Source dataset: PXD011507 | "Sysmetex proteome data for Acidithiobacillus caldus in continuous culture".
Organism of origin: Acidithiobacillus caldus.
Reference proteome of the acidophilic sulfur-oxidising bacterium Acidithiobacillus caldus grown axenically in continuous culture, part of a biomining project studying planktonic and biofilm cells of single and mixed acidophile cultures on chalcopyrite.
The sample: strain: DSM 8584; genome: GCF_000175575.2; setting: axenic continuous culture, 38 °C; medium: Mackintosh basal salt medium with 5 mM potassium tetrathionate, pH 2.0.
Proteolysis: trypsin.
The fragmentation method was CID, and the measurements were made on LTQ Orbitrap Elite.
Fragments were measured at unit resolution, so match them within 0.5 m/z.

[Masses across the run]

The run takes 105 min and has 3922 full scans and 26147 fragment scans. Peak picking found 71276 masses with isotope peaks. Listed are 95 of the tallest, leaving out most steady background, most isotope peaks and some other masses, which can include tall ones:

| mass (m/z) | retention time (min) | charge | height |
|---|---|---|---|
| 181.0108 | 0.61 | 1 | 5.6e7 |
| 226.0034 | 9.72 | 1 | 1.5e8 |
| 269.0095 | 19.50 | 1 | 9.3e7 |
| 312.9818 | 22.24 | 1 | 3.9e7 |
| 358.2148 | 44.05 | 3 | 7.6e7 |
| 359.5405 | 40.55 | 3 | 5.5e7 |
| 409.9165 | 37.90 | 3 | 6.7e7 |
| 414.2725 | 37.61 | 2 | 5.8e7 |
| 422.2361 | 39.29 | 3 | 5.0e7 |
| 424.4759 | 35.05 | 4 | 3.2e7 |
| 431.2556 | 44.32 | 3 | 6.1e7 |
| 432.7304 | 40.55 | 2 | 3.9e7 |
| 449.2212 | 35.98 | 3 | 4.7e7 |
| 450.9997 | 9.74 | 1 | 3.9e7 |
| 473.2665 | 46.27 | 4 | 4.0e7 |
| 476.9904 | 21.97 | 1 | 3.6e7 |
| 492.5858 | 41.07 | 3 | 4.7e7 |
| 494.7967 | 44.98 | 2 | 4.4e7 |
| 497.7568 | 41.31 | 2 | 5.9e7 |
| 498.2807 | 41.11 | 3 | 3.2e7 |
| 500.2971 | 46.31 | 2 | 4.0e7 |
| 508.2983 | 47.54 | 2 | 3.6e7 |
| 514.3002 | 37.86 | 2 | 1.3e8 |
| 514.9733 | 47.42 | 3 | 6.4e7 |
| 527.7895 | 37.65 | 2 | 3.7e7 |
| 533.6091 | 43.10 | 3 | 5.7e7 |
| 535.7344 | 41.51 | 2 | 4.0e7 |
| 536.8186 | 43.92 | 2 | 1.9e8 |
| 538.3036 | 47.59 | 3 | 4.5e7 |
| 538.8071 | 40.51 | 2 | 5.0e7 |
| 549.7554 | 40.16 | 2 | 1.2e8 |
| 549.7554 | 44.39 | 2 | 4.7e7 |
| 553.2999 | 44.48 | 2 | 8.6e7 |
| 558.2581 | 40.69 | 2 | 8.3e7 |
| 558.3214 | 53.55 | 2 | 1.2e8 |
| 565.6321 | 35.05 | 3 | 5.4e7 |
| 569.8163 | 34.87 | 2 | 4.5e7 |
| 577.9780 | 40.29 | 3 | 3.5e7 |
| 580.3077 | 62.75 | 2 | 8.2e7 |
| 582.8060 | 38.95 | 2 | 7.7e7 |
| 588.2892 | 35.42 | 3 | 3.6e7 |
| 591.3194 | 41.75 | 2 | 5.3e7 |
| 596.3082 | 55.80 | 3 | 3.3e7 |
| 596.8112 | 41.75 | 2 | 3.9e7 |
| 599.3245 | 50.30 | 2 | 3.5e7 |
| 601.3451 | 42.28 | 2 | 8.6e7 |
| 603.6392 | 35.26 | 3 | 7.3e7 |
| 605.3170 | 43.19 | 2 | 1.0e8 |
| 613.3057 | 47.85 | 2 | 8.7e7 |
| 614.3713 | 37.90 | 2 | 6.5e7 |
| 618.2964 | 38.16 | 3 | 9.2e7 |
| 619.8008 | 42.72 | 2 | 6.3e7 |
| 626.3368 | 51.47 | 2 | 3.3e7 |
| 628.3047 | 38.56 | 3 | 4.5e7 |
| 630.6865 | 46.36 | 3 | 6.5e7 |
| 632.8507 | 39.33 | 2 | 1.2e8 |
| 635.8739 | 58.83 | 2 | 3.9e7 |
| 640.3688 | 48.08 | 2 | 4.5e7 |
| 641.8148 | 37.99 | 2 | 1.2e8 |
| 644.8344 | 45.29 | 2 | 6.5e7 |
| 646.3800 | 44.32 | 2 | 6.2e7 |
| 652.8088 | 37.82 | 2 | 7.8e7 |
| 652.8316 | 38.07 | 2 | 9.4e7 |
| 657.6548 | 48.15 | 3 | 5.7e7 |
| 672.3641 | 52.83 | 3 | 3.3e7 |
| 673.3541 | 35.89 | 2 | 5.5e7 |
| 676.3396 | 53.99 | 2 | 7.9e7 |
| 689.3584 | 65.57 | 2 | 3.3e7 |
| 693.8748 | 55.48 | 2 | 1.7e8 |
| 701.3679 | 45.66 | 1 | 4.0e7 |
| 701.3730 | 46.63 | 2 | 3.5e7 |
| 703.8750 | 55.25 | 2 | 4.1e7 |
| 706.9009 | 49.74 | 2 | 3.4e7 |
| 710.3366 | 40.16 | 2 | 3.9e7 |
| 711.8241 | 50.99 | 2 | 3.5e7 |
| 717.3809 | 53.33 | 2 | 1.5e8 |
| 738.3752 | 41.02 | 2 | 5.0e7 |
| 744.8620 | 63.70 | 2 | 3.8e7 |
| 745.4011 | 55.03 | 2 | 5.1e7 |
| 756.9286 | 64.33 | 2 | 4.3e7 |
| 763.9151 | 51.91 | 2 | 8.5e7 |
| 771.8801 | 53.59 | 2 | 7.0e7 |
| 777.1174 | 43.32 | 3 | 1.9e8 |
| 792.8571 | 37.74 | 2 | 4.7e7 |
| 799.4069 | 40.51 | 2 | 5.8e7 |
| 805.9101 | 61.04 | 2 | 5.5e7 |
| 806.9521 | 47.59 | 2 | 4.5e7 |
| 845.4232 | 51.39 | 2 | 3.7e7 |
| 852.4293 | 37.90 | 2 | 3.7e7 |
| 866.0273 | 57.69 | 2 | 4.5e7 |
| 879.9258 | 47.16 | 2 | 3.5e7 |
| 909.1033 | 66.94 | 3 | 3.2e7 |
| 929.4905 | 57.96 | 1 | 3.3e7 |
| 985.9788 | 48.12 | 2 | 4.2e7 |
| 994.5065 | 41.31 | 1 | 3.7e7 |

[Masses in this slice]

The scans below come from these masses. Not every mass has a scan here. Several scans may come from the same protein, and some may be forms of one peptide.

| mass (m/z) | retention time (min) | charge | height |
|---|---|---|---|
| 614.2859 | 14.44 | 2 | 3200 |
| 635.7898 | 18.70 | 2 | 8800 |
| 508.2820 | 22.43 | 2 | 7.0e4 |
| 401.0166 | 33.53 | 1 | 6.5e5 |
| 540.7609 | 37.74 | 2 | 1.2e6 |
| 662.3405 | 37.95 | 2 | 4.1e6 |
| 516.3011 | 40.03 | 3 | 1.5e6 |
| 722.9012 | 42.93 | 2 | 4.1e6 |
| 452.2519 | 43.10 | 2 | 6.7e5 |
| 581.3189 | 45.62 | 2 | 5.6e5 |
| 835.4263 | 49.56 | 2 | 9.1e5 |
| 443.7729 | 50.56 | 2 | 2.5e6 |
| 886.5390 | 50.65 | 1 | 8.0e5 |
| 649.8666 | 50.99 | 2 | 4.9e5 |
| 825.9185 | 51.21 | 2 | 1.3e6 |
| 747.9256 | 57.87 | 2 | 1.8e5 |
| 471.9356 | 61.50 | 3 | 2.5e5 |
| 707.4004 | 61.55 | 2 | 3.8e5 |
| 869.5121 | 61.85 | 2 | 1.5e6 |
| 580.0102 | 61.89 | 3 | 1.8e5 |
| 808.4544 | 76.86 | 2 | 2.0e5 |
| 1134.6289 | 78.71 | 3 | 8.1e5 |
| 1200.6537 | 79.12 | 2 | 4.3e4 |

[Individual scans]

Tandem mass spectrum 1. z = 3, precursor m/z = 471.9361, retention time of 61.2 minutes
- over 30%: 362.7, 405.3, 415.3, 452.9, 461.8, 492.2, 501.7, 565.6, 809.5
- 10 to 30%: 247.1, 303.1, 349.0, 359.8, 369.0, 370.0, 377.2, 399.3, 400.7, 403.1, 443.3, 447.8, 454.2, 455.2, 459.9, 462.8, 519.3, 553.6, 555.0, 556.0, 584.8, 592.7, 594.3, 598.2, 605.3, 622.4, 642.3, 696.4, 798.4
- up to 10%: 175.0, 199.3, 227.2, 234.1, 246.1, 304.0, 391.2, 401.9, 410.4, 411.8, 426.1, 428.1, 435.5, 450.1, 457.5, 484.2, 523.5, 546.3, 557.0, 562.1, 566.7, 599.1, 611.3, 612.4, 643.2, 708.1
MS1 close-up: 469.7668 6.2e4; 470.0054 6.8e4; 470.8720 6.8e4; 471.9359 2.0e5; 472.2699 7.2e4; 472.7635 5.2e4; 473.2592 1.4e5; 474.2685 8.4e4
Match: LIRPSELLDMAR [secure]
Protein: Ubiquinone biosynthesis O-methyltransferase (ubiG, A0A1E7YLC7)
Fragment ions: {"b8(2+)": 461.8, "y4": 492.2, "b7(2+)": 405.3, "y7-18(2+)": 415.3, "b8-18(2+)": 452.9, "b7": 809.5, "b9(2+)": 519.3, "y5": 605.3, "y3": 377.2, "y10(2+)": 594.3, "b10(2+)": 584.8, "b6": 696.4, "b6(2+)": 349.0, "y6(2+)": 359.8, "b2": 227.2, "y2": 246.1, "y1": 175.0, "b11-18(2+)": 611.3}

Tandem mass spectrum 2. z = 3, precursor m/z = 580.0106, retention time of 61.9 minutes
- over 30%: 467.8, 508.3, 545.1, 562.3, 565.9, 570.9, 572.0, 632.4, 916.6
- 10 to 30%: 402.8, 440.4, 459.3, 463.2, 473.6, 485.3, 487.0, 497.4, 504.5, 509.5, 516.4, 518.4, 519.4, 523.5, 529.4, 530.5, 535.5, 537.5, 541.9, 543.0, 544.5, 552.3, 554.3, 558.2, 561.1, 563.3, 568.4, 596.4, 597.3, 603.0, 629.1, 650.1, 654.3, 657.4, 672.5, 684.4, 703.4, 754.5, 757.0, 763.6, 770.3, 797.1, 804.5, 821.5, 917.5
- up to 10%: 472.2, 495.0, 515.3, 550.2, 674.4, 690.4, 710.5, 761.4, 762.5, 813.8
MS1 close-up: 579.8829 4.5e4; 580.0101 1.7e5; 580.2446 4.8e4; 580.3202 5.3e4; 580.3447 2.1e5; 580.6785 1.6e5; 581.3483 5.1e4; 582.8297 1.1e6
Match: IVAGVGVPQITAISDVAK [secure]
Protein: Inosine-5'-monophosphate dehydrogenase (guaB, A0A1E7YKA4)
Fragment ions: {"y11(2+)": 572.0, "y6": 632.4, "b12-18(2+)": 545.1, "b10-18": 916.6, "b10(2+)": 467.8, "b11(2+)": 518.4, "b7": 596.4, "y16(2+)": 763.6, "y8": 804.5, "y7": 703.4, "y13(2+)": 650.1, "y10(2+)": 523.5, "b5": 440.4, "b9": 821.5, "b6": 497.4}

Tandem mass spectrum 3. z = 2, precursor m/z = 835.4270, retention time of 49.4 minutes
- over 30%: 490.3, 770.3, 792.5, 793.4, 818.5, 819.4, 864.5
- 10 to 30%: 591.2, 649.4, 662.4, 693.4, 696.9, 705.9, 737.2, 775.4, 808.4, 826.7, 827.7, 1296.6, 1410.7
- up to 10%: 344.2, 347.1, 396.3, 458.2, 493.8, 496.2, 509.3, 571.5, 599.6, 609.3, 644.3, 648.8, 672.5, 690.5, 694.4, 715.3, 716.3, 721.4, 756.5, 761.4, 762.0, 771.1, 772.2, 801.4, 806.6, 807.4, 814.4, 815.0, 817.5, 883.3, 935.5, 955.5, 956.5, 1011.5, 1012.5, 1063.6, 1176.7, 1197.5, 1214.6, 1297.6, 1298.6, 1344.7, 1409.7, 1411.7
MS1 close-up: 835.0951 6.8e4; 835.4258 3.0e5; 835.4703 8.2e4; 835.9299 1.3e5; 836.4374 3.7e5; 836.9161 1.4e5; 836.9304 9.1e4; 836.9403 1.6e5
Match: DTEVNRPAQGEVIEL [secure]
Protein: MBL fold metallo-hydrolase (BAE27_11085, A0A1E7YKZ8)
Fragment ions: {"b14(2+) or y7-17": 770.3, "precursor-18(2+)": 826.7, "b12": 1296.6, "b12+i": 1297.6, "b13": 1409.7, "b6": 715.3, "y9": 955.5, "b11": 1197.5, "y9+i": 956.5, "b9": 1011.5, "b8": 883.3}

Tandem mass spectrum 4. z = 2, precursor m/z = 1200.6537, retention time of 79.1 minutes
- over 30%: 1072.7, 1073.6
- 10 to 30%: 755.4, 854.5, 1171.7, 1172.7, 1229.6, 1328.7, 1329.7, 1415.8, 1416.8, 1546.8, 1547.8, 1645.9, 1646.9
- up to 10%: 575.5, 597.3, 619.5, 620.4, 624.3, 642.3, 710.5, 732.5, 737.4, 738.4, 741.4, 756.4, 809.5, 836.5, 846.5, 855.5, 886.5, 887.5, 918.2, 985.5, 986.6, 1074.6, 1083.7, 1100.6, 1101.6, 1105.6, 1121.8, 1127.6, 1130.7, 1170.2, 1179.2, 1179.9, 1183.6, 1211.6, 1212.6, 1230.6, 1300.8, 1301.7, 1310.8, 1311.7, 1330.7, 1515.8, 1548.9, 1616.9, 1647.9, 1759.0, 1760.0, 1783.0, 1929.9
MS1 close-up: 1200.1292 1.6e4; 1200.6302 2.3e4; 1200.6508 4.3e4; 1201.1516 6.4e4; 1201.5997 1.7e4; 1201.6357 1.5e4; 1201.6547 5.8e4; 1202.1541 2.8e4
Match: VGGSDLLLVMDEVPENLFLALR [probable]
Protein: Large ribosomal subunit protein uL4 (rplD, A0A1E7YR25)
Fragment ions: {"y9": 1072.7, "y9+i": 1073.6, "b13": 1328.7, "y13+i": 1547.8, "y13": 1546.8, "b13+i": 1329.7, "y10": 1171.7, "y12+i": 1416.8, "y12": 1415.8, "b12": 1229.6, "y10+i": 1172.7, "y14": 1645.9, "b8": 755.4, "b9": 854.5, "b13-18": 1310.8, "y11": 1300.8, "y15+i": 1760.0, "y11+i": 1301.7, "b12+i": 1230.6, "y15": 1759.0, "b10": 985.5, "b9-18": 836.5, "b9+i": 855.5, "b8+i": 756.4, "b7": 642.3, "b8-18": 737.4, "b11": 1100.6, "b11+i": 1101.6, "y5": 619.5, "b12-18": 1211.6, "b10+i": 986.6, "y7": 846.5, "b7-18": 624.3, "y6": 732.5}

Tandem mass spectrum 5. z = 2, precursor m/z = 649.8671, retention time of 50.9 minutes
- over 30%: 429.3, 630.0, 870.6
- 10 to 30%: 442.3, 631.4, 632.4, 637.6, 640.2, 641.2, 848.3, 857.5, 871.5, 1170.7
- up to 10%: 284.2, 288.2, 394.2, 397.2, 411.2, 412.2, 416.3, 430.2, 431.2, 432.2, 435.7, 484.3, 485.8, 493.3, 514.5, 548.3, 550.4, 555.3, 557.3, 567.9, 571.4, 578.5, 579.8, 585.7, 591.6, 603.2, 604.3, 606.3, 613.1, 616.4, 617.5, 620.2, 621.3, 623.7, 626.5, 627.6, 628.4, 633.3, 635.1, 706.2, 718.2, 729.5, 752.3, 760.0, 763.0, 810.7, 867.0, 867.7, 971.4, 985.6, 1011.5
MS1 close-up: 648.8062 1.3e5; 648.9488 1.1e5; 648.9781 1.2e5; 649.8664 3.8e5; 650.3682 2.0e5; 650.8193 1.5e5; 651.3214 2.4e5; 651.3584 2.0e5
Match: KGQDPFALPGLR [secure]
Protein: MBL fold metallo-hydrolase (BAE27_11085, A0A1E7YKZ8)
Fragment ions: {"y8": 870.6, "b4": 429.3, "precursor-18(2+)": 641.2, "y4": 442.3, "y8+i": 871.5, "b8": 857.5, "y11": 1170.7, "y11(2+)": 585.7, "y5": 555.3, "y6": 626.5, "b4-17": 412.2, "y9": 985.6, "y10(2+)": 557.3, "y2": 288.2, "b4-18": 411.2, "b4+i": 430.2, "y6+i": 627.6}

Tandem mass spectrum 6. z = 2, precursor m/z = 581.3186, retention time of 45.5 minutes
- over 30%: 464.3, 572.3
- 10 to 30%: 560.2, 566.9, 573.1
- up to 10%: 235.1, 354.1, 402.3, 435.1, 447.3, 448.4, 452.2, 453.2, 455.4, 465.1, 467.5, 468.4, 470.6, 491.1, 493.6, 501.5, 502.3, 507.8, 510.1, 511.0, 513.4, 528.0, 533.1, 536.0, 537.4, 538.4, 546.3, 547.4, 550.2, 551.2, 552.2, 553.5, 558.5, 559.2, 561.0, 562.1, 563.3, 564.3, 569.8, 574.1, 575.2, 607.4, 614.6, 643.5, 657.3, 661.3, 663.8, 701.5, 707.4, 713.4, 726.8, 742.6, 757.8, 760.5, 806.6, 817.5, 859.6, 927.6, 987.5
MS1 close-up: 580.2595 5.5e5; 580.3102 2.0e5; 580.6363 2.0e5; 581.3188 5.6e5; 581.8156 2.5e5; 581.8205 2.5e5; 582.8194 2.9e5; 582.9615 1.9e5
Match: FSPESIVVQR [secure]
Protein: Glycosyl transferase family 2 (BAE27_04760, A0A1E7YP34)
Fragment ions: {"y8(2+)": 464.3, "precursor-18(2+)": 572.3, "y4": 501.5, "y8": 927.6, "y3": 402.3, "y6": 701.5, "b7": 760.5, "y5": 614.6, "b6": 661.3, "b9": 987.5, "b8": 859.6, "b6-18": 643.5}

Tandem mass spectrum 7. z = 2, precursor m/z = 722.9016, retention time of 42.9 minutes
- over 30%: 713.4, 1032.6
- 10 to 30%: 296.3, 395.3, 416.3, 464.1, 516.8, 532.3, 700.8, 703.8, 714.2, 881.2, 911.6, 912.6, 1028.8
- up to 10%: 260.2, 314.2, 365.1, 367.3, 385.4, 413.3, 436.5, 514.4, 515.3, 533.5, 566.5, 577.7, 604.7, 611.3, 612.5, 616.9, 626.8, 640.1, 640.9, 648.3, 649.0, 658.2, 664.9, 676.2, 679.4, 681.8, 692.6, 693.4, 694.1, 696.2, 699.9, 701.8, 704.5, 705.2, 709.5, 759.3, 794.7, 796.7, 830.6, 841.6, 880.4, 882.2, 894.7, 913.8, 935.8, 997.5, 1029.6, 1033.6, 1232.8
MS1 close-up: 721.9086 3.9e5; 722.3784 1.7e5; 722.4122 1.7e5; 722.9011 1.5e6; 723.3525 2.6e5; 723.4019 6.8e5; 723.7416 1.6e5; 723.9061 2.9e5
Match: LVTVPEGTSLEATK [secure]
Protein: Inosine-5'-monophosphate dehydrogenase (guaB, A0A1E7YKA4)
Fragment ions: {"y10": 1032.6, "precursor-18(2+)": 713.4, "y10(2+)": 516.8, "b4-18": 395.3, "b3-18": 296.3, "y12": 1232.8, "y10+i": 1033.6, "b4": 413.3, "b3": 314.2, "a4": 385.4, "y6": 648.3, "a6": 611.3, "b10": 997.5}

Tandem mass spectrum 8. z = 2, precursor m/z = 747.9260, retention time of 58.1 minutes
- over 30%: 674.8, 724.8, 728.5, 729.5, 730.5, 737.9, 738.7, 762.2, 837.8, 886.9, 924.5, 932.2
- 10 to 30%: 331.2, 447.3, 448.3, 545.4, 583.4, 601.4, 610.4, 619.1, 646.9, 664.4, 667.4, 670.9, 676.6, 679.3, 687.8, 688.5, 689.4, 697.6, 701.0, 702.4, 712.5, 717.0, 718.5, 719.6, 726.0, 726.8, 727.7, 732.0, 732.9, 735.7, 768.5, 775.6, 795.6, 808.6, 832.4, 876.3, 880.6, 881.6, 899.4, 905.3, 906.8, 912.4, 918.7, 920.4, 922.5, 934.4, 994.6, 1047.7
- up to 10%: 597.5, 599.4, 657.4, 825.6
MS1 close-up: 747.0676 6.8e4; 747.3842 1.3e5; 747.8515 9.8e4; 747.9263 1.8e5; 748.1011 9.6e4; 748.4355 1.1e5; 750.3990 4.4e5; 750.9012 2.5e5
Match: SSVLNLLTGHGGLAR [probable]
Protein: Probable GTP-binding protein EngB (engB, A0A1E7YWX3)
Fragment ions: {"precursor-18(2+)": 738.7, "y8": 768.5, "y7": 667.4, "y9": 881.6, "y6": 610.4, "y10": 994.6, "b6-17": 597.5}

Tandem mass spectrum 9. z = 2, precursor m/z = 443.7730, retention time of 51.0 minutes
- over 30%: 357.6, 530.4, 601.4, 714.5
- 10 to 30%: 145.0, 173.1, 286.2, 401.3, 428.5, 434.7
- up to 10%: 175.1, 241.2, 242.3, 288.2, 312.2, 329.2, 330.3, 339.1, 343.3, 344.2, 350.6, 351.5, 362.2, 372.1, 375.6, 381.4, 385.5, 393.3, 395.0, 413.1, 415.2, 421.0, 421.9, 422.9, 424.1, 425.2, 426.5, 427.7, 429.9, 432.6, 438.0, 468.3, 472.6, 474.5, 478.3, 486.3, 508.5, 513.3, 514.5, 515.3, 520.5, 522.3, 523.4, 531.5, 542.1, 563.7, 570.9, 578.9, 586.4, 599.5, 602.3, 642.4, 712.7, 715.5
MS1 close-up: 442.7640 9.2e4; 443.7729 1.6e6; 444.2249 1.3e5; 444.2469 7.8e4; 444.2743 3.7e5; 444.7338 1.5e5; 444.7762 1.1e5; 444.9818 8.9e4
Match: TALAELLR [secure]
Protein: Large ribosomal subunit protein uL4 (rplD, A0A1E7YR25)
Fragment ions: {"y6": 714.5, "y5": 601.4, "y6(2+)": 357.6, "y4": 530.4, "b2": 173.1, "b3": 286.2, "precursor-18(2+)": 434.7, "y3": 401.3, "a2": 145.0, "y6+i": 715.5, "y2": 288.2, "b6": 599.5, "y5+i": 602.3, "b5": 486.3, "y1": 175.1, "y4+i": 531.5, "y4-17": 513.3, "b5-18": 468.3}

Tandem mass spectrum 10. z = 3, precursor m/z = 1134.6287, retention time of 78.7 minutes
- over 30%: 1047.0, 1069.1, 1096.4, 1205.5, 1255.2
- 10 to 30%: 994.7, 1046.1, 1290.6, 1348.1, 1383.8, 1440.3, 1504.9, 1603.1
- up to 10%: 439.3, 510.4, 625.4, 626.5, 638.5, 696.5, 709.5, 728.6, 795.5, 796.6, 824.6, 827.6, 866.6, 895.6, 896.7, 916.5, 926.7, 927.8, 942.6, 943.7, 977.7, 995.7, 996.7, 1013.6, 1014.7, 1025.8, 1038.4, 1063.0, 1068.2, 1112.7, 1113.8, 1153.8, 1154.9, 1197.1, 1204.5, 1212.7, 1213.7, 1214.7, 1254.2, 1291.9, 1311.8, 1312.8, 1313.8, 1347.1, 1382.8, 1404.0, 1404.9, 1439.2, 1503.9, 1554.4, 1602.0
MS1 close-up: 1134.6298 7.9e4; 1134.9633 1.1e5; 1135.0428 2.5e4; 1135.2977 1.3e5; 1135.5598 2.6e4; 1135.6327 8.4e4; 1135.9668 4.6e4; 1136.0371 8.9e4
Match: AQPVELADAVFAVPYNEALLHQVVVAQLAGLR [probable]
Protein: Large ribosomal subunit protein uL4 (rplD, A0A1E7YR25)
Fragment ions: {"y19(2+)": 1046.1, "b10": 994.7, "y23(2+)": 1254.2, "b12": 1212.7, "b13": 1311.8, "b10+i": 995.7, "b13+i": 1312.8, "b12+i": 1213.7, "y26(2+)": 1382.8, "b9": 895.6, "y30(2+)": 1602.0, "y9": 926.7, "b7": 709.5, "y11": 1153.8, "y7": 728.6, "b9+i": 896.7, "y13": 1404.0, "b6": 638.5, "y8": 827.6, "y13+i": 1404.9, "y11+i": 1154.9, "y10": 1025.8, "y9+i": 927.8, "b8": 824.6}

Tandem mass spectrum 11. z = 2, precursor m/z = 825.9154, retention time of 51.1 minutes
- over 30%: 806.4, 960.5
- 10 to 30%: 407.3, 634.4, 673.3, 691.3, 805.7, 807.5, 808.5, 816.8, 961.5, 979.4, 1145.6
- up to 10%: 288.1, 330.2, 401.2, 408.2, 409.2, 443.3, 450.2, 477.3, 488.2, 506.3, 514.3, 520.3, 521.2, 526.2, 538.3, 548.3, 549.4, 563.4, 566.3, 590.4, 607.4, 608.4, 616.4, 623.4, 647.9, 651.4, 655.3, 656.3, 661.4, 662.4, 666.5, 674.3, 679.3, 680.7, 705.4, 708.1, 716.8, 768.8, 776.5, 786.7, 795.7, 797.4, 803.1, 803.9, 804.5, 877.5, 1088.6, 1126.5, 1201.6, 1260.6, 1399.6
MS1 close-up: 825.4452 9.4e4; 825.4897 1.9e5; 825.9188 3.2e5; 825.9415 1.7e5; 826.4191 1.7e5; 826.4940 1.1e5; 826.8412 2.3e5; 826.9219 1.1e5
Match: AFTADGQPSAAALGFAR [secure]
Protein: Glycine--tRNA ligase beta subunit (glyS, A0A1E7YKV2)
Fragment ions: {"y10": 960.5, "precursor-18(2+)": 816.8, "b7-18": 673.3, "b7": 691.3, "y10+i": 961.5, "y6": 634.4, "y12": 1145.6, "y4": 450.2, "y5": 563.4, "y7": 705.4, "y15(2+)": 716.8, "y13": 1260.6, "y6-18": 616.4, "b5-18": 488.2, "y8": 776.5, "b13": 1201.6, "b5": 506.3, "y14(2+)": 666.5}

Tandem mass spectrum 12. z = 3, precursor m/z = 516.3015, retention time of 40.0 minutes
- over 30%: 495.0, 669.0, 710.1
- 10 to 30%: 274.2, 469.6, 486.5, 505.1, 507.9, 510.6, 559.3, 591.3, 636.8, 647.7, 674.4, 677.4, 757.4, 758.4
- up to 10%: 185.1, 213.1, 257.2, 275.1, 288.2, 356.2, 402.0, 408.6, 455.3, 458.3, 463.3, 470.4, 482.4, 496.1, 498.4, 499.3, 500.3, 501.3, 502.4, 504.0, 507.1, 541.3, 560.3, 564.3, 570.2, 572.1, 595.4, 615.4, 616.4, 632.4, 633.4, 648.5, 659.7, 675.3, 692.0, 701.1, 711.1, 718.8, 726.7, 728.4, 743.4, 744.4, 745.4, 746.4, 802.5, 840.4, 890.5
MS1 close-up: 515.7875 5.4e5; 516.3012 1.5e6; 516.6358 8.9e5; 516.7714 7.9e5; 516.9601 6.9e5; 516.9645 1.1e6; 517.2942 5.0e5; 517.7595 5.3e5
Match: KFEAGVIKDPITTK [secure]
Protein: Inosine-5'-monophosphate dehydrogenase (guaB, A0A1E7YKA4)
Fragment ions: {"y13(2+)": 710.1, "b9(2+)": 495.0, "y9(2+)": 507.9, "y5": 559.3, "precursor-18(3+)": 510.6, "y6": 674.4, "y12(2+)": 636.8, "b7": 745.4, "b6": 632.4, "y5+i": 560.3, "y7(2+)": 402.0, "y11(2+)": 572.1, "y7": 802.5, "b6-17": 615.4, "y6+i": 675.3, "b7+i": 746.4, "b6+i": 633.4}

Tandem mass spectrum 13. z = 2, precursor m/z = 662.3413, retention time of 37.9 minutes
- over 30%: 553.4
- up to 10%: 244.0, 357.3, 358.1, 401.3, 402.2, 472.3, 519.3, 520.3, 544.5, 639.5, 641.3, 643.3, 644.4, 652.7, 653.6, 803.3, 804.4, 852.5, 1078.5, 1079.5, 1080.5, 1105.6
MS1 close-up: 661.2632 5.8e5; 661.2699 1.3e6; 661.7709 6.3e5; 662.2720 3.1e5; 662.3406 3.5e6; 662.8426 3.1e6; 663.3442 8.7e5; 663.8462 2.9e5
Match: AFPGVTQNYAQK [uncertain]
Protein: Large ribosomal subunit protein uL4 (rplD, A0A1E7YR25), if the peptide is right
Fragment ions: {"y10(2+)": 553.4, "precursor-18(2+)": 653.6, "y7": 852.5, "y10": 1105.6, "b5": 472.3}

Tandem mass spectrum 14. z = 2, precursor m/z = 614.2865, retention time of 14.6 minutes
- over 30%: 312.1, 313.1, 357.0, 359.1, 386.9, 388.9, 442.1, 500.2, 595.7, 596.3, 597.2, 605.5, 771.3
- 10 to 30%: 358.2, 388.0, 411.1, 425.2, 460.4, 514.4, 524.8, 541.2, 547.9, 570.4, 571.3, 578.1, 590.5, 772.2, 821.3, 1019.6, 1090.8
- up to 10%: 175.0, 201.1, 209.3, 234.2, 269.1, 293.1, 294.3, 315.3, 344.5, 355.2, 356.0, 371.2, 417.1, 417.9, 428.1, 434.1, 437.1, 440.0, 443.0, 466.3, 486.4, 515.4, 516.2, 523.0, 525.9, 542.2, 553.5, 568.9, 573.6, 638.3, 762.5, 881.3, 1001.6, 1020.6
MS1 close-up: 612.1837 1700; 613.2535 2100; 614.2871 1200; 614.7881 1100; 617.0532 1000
Match: HAEQGDQDLSK [probable]
Protein: Ubiquinone biosynthesis O-methyltransferase (ubiG, A0A1E7YLC7)
Fragment ions: {"precursor-18(2+)": 605.5, "y9": 1019.6, "y5": 590.5, "b10(2+)": 541.2, "b5": 523.0, "y9+i": 1020.6, "b6": 638.3, "b8": 881.3, "b2": 209.3, "y7": 762.5, "b4": 466.3, "y2": 234.2}

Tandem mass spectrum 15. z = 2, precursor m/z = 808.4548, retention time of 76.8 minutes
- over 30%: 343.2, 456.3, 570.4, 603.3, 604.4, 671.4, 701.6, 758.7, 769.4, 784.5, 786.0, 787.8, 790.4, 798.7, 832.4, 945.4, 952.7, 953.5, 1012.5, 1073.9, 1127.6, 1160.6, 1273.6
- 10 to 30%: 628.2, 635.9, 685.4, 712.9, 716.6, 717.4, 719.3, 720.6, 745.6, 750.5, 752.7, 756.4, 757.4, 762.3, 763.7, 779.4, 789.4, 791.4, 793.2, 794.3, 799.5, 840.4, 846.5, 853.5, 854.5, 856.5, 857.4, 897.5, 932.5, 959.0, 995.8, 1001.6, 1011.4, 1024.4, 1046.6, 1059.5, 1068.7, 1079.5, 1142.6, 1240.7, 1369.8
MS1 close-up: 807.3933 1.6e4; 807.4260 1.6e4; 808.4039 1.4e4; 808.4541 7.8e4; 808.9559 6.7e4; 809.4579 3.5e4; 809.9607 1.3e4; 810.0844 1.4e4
Match: VFEIDDLITNLPVK [secure]
Protein: Glycosyl transferase family 2 (BAE27_04760, A0A1E7YP34)
Fragment ions: {"y6": 671.4, "y7": 784.5, "b8": 945.4, "b11": 1273.6, "y3": 343.2, "y4": 456.3, "y10": 1127.6, "b5": 604.4, "b10": 1160.6, "y9": 1012.5, "y5": 570.4, "b7": 832.4, "y8": 897.5, "y11": 1240.7, "y12": 1369.8, "y12(2+)": 685.4, "b9": 1046.6, "b10-18": 1142.6, "b6": 719.3}

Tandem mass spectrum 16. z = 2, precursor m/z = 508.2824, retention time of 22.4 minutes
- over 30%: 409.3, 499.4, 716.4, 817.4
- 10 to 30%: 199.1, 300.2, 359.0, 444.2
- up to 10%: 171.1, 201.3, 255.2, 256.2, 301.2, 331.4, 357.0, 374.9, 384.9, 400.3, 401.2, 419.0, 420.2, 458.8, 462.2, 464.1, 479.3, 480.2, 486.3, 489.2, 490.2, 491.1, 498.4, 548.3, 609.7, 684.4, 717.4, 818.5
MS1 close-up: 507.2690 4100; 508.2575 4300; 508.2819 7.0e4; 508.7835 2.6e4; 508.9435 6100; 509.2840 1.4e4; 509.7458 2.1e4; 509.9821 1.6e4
Match: VVTPAQSSAR [secure]
Protein: Glycine--tRNA ligase beta subunit (glyS, A0A1E7YKV2)
Fragment ions: {"precursor-18(2+)": 499.4, "y8(2+)": 409.3, "y7": 716.4, "y8": 817.4, "b3": 300.2, "y7(2+)": 359.0, "b2": 199.1, "y7+i": 717.4, "y8+i": 818.5, "a2": 171.1, "y8-18(2+)": 400.3}

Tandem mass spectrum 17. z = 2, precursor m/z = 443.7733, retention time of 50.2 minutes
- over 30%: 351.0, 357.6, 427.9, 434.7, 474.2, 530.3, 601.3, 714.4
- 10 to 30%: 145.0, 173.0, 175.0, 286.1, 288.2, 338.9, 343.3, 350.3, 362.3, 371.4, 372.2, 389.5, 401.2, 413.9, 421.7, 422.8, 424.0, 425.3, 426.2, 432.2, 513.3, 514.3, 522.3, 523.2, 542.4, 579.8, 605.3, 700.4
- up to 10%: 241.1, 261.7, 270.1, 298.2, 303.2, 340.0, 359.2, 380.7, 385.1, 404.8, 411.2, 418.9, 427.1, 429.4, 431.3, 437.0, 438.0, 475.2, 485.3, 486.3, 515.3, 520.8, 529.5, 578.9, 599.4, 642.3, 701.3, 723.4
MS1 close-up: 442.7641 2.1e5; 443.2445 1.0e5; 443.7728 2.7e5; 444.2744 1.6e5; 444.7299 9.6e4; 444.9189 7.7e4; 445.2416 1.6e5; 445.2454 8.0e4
The same precursor as scan 9. Recurring here: scan 9's b6, y1, y2, y3, y4, y5, y6 and y6(2+).
Match: TALAELLR [secure]
Protein: Large ribosomal subunit protein uL4 (rplD, A0A1E7YR25)
Fragment ions: {"y6": 714.4, "y5": 601.3, "precursor-18(2+)": 434.7, "y6(2+)": 357.6, "y4": 530.3, "b2": 173.0, "b3": 286.1, "y3": 401.2, "y2": 288.2, "y4-17": 513.3, "y1": 175.0, "a2": 145.0, "y2-18": 270.1, "b6": 599.4}

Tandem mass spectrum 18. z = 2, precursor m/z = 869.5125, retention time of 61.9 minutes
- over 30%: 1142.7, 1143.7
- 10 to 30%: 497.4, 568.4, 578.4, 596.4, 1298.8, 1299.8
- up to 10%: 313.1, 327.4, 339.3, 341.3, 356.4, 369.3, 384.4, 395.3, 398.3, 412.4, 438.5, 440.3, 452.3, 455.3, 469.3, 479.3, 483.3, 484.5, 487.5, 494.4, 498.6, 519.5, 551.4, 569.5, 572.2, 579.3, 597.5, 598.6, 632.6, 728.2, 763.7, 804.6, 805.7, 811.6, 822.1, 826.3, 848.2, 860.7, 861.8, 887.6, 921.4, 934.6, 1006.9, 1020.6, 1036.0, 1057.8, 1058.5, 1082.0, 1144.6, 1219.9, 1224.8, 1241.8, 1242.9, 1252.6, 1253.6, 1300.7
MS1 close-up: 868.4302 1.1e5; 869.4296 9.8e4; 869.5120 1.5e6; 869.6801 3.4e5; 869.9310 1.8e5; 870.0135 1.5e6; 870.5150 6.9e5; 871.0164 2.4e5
The same neutral mass as scan 2, at another charge and at about the same time. Recurring here: that scan's b5, b6, b7 and y16(2+).
Match: IVAGVGVPQITAISDVAK [secure]
Protein: Inosine-5'-monophosphate dehydrogenase (guaB, A0A1E7YKA4)
Fragment ions: {"y11": 1142.7, "y11+i": 1143.7, "b7": 596.4, "y13": 1298.8, "b7-18": 578.4, "y13+i": 1299.8, "b6": 497.4, "a7": 568.4, "y16(2+)": 763.7, "b5": 440.3, "b7+i": 597.5, "y12": 1241.8, "b7-18+i": 579.3, "precursor-18(2+)": 860.7, "a6": 469.3, "b4": 341.3, "y12+i": 1242.9, "a5": 412.4, "b10": 934.6, "b6-18": 479.3, "b13": 1219.9}

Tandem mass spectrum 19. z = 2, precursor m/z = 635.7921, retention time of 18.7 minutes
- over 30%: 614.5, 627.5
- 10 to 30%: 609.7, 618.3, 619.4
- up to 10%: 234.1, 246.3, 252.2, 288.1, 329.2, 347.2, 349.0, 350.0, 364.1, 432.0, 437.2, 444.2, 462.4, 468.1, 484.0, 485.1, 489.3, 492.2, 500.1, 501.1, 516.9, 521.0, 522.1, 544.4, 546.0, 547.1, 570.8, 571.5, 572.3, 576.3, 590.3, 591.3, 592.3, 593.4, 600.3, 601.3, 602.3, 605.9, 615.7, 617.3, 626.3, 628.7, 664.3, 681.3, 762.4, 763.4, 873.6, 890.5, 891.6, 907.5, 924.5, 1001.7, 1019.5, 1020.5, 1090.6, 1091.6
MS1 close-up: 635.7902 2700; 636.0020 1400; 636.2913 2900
Match: [Carbamyl]-HAEQGDQDLSK [probable]
Protein: Ubiquinone biosynthesis O-methyltransferase (ubiG, A0A1E7YLC7)
Fragment ions: {"y10": 1090.6, "y7": 762.4, "y5": 590.3, "y10+i": 1091.6, "b4-17": 492.2, "y7+i": 763.4, "y3": 347.2, "y8": 890.5}

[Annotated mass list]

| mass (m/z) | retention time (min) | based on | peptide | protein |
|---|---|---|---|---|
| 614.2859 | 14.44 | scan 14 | HAEQGDQDLSK | ubiG |
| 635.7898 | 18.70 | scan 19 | [Carbamyl]-HAEQGDQDLSK | ubiG |
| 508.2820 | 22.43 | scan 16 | VVTPAQSSAR | glyS |
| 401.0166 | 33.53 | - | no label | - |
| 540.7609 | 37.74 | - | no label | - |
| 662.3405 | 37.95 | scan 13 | AFPGVTQNYAQK (uncertain) | rplD, if the peptide is right |
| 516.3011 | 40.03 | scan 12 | KFEAGVIKDPITTK | guaB |
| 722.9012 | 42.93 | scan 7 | LVTVPEGTSLEATK | guaB |
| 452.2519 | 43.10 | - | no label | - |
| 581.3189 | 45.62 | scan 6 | FSPESIVVQR | Glycosyl transferase family 2 (A0A1E7YP34) |
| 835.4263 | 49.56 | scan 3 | DTEVNRPAQGEVIEL | MBL fold metallo-hydrolase (A0A1E7YKZ8) |
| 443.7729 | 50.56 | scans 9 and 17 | TALAELLR | rplD |
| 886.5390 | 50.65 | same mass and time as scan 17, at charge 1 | TALAELLR | rplD |
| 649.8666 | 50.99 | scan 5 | KGQDPFALPGLR | MBL fold metallo-hydrolase (A0A1E7YKZ8) |
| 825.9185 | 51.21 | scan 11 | AFTADGQPSAAALGFAR | glyS |
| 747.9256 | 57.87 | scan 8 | SSVLNLLTGHGGLAR | engB |
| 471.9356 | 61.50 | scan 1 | LIRPSELLDMAR | ubiG |
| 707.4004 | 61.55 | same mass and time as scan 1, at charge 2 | LIRPSELLDMAR | ubiG |
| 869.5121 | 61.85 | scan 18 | IVAGVGVPQITAISDVAK | guaB |
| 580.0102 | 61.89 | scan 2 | IVAGVGVPQITAISDVAK | guaB |
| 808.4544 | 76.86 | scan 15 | VFEIDDLITNLPVK | Glycosyl transferase family 2 (A0A1E7YP34) |
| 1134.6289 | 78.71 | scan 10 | AQPVELADAVFAVPYNEALLHQVVVAQLAGLR | rplD |
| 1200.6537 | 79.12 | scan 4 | VGGSDLLLVMDEVPENLFLALR | rplD |

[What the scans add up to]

- Scans 1, 14 and 19: 2 peptides of Ubiquinone biosynthesis O-methyltransferase (ubiG, A0A1E7YLC7). These scans cover residues 101-111 and 199-210 of its 251 residues.
- Scans 2, 7, 12 and 18: 3 peptides of Inosine-5'-monophosphate dehydrogenase (guaB, A0A1E7YKA4). These scans cover residues 87-100, 157-170 and 307-324 of its 488 residues.
- Scans 3 and 5: 2 peptides of MBL fold metallo-hydrolase (BAE27_11085, A0A1E7YKZ8). These scans cover residues 307-318 and 446-460 of its 460 residues.
- Scans 4, 9, 10 and 17: 3 peptides of Large ribosomal subunit protein uL4 (rplD, A0A1E7YR25). These scans cover residues 8-39, 132-139 and 166-187 of its 226 residues. Scan 13 may belong here too.
- Scans 6 and 15: 2 peptides of Glycosyl transferase family 2 (BAE27_04760, A0A1E7YP34). These scans cover residues 867-876 and 898-911 of its 1143 residues.
- Scans 11 and 16: 2 peptides of Glycine--tRNA ligase beta subunit (glyS, A0A1E7YKV2). These scans cover residues 81-97 and 121-130 of its 695 residues.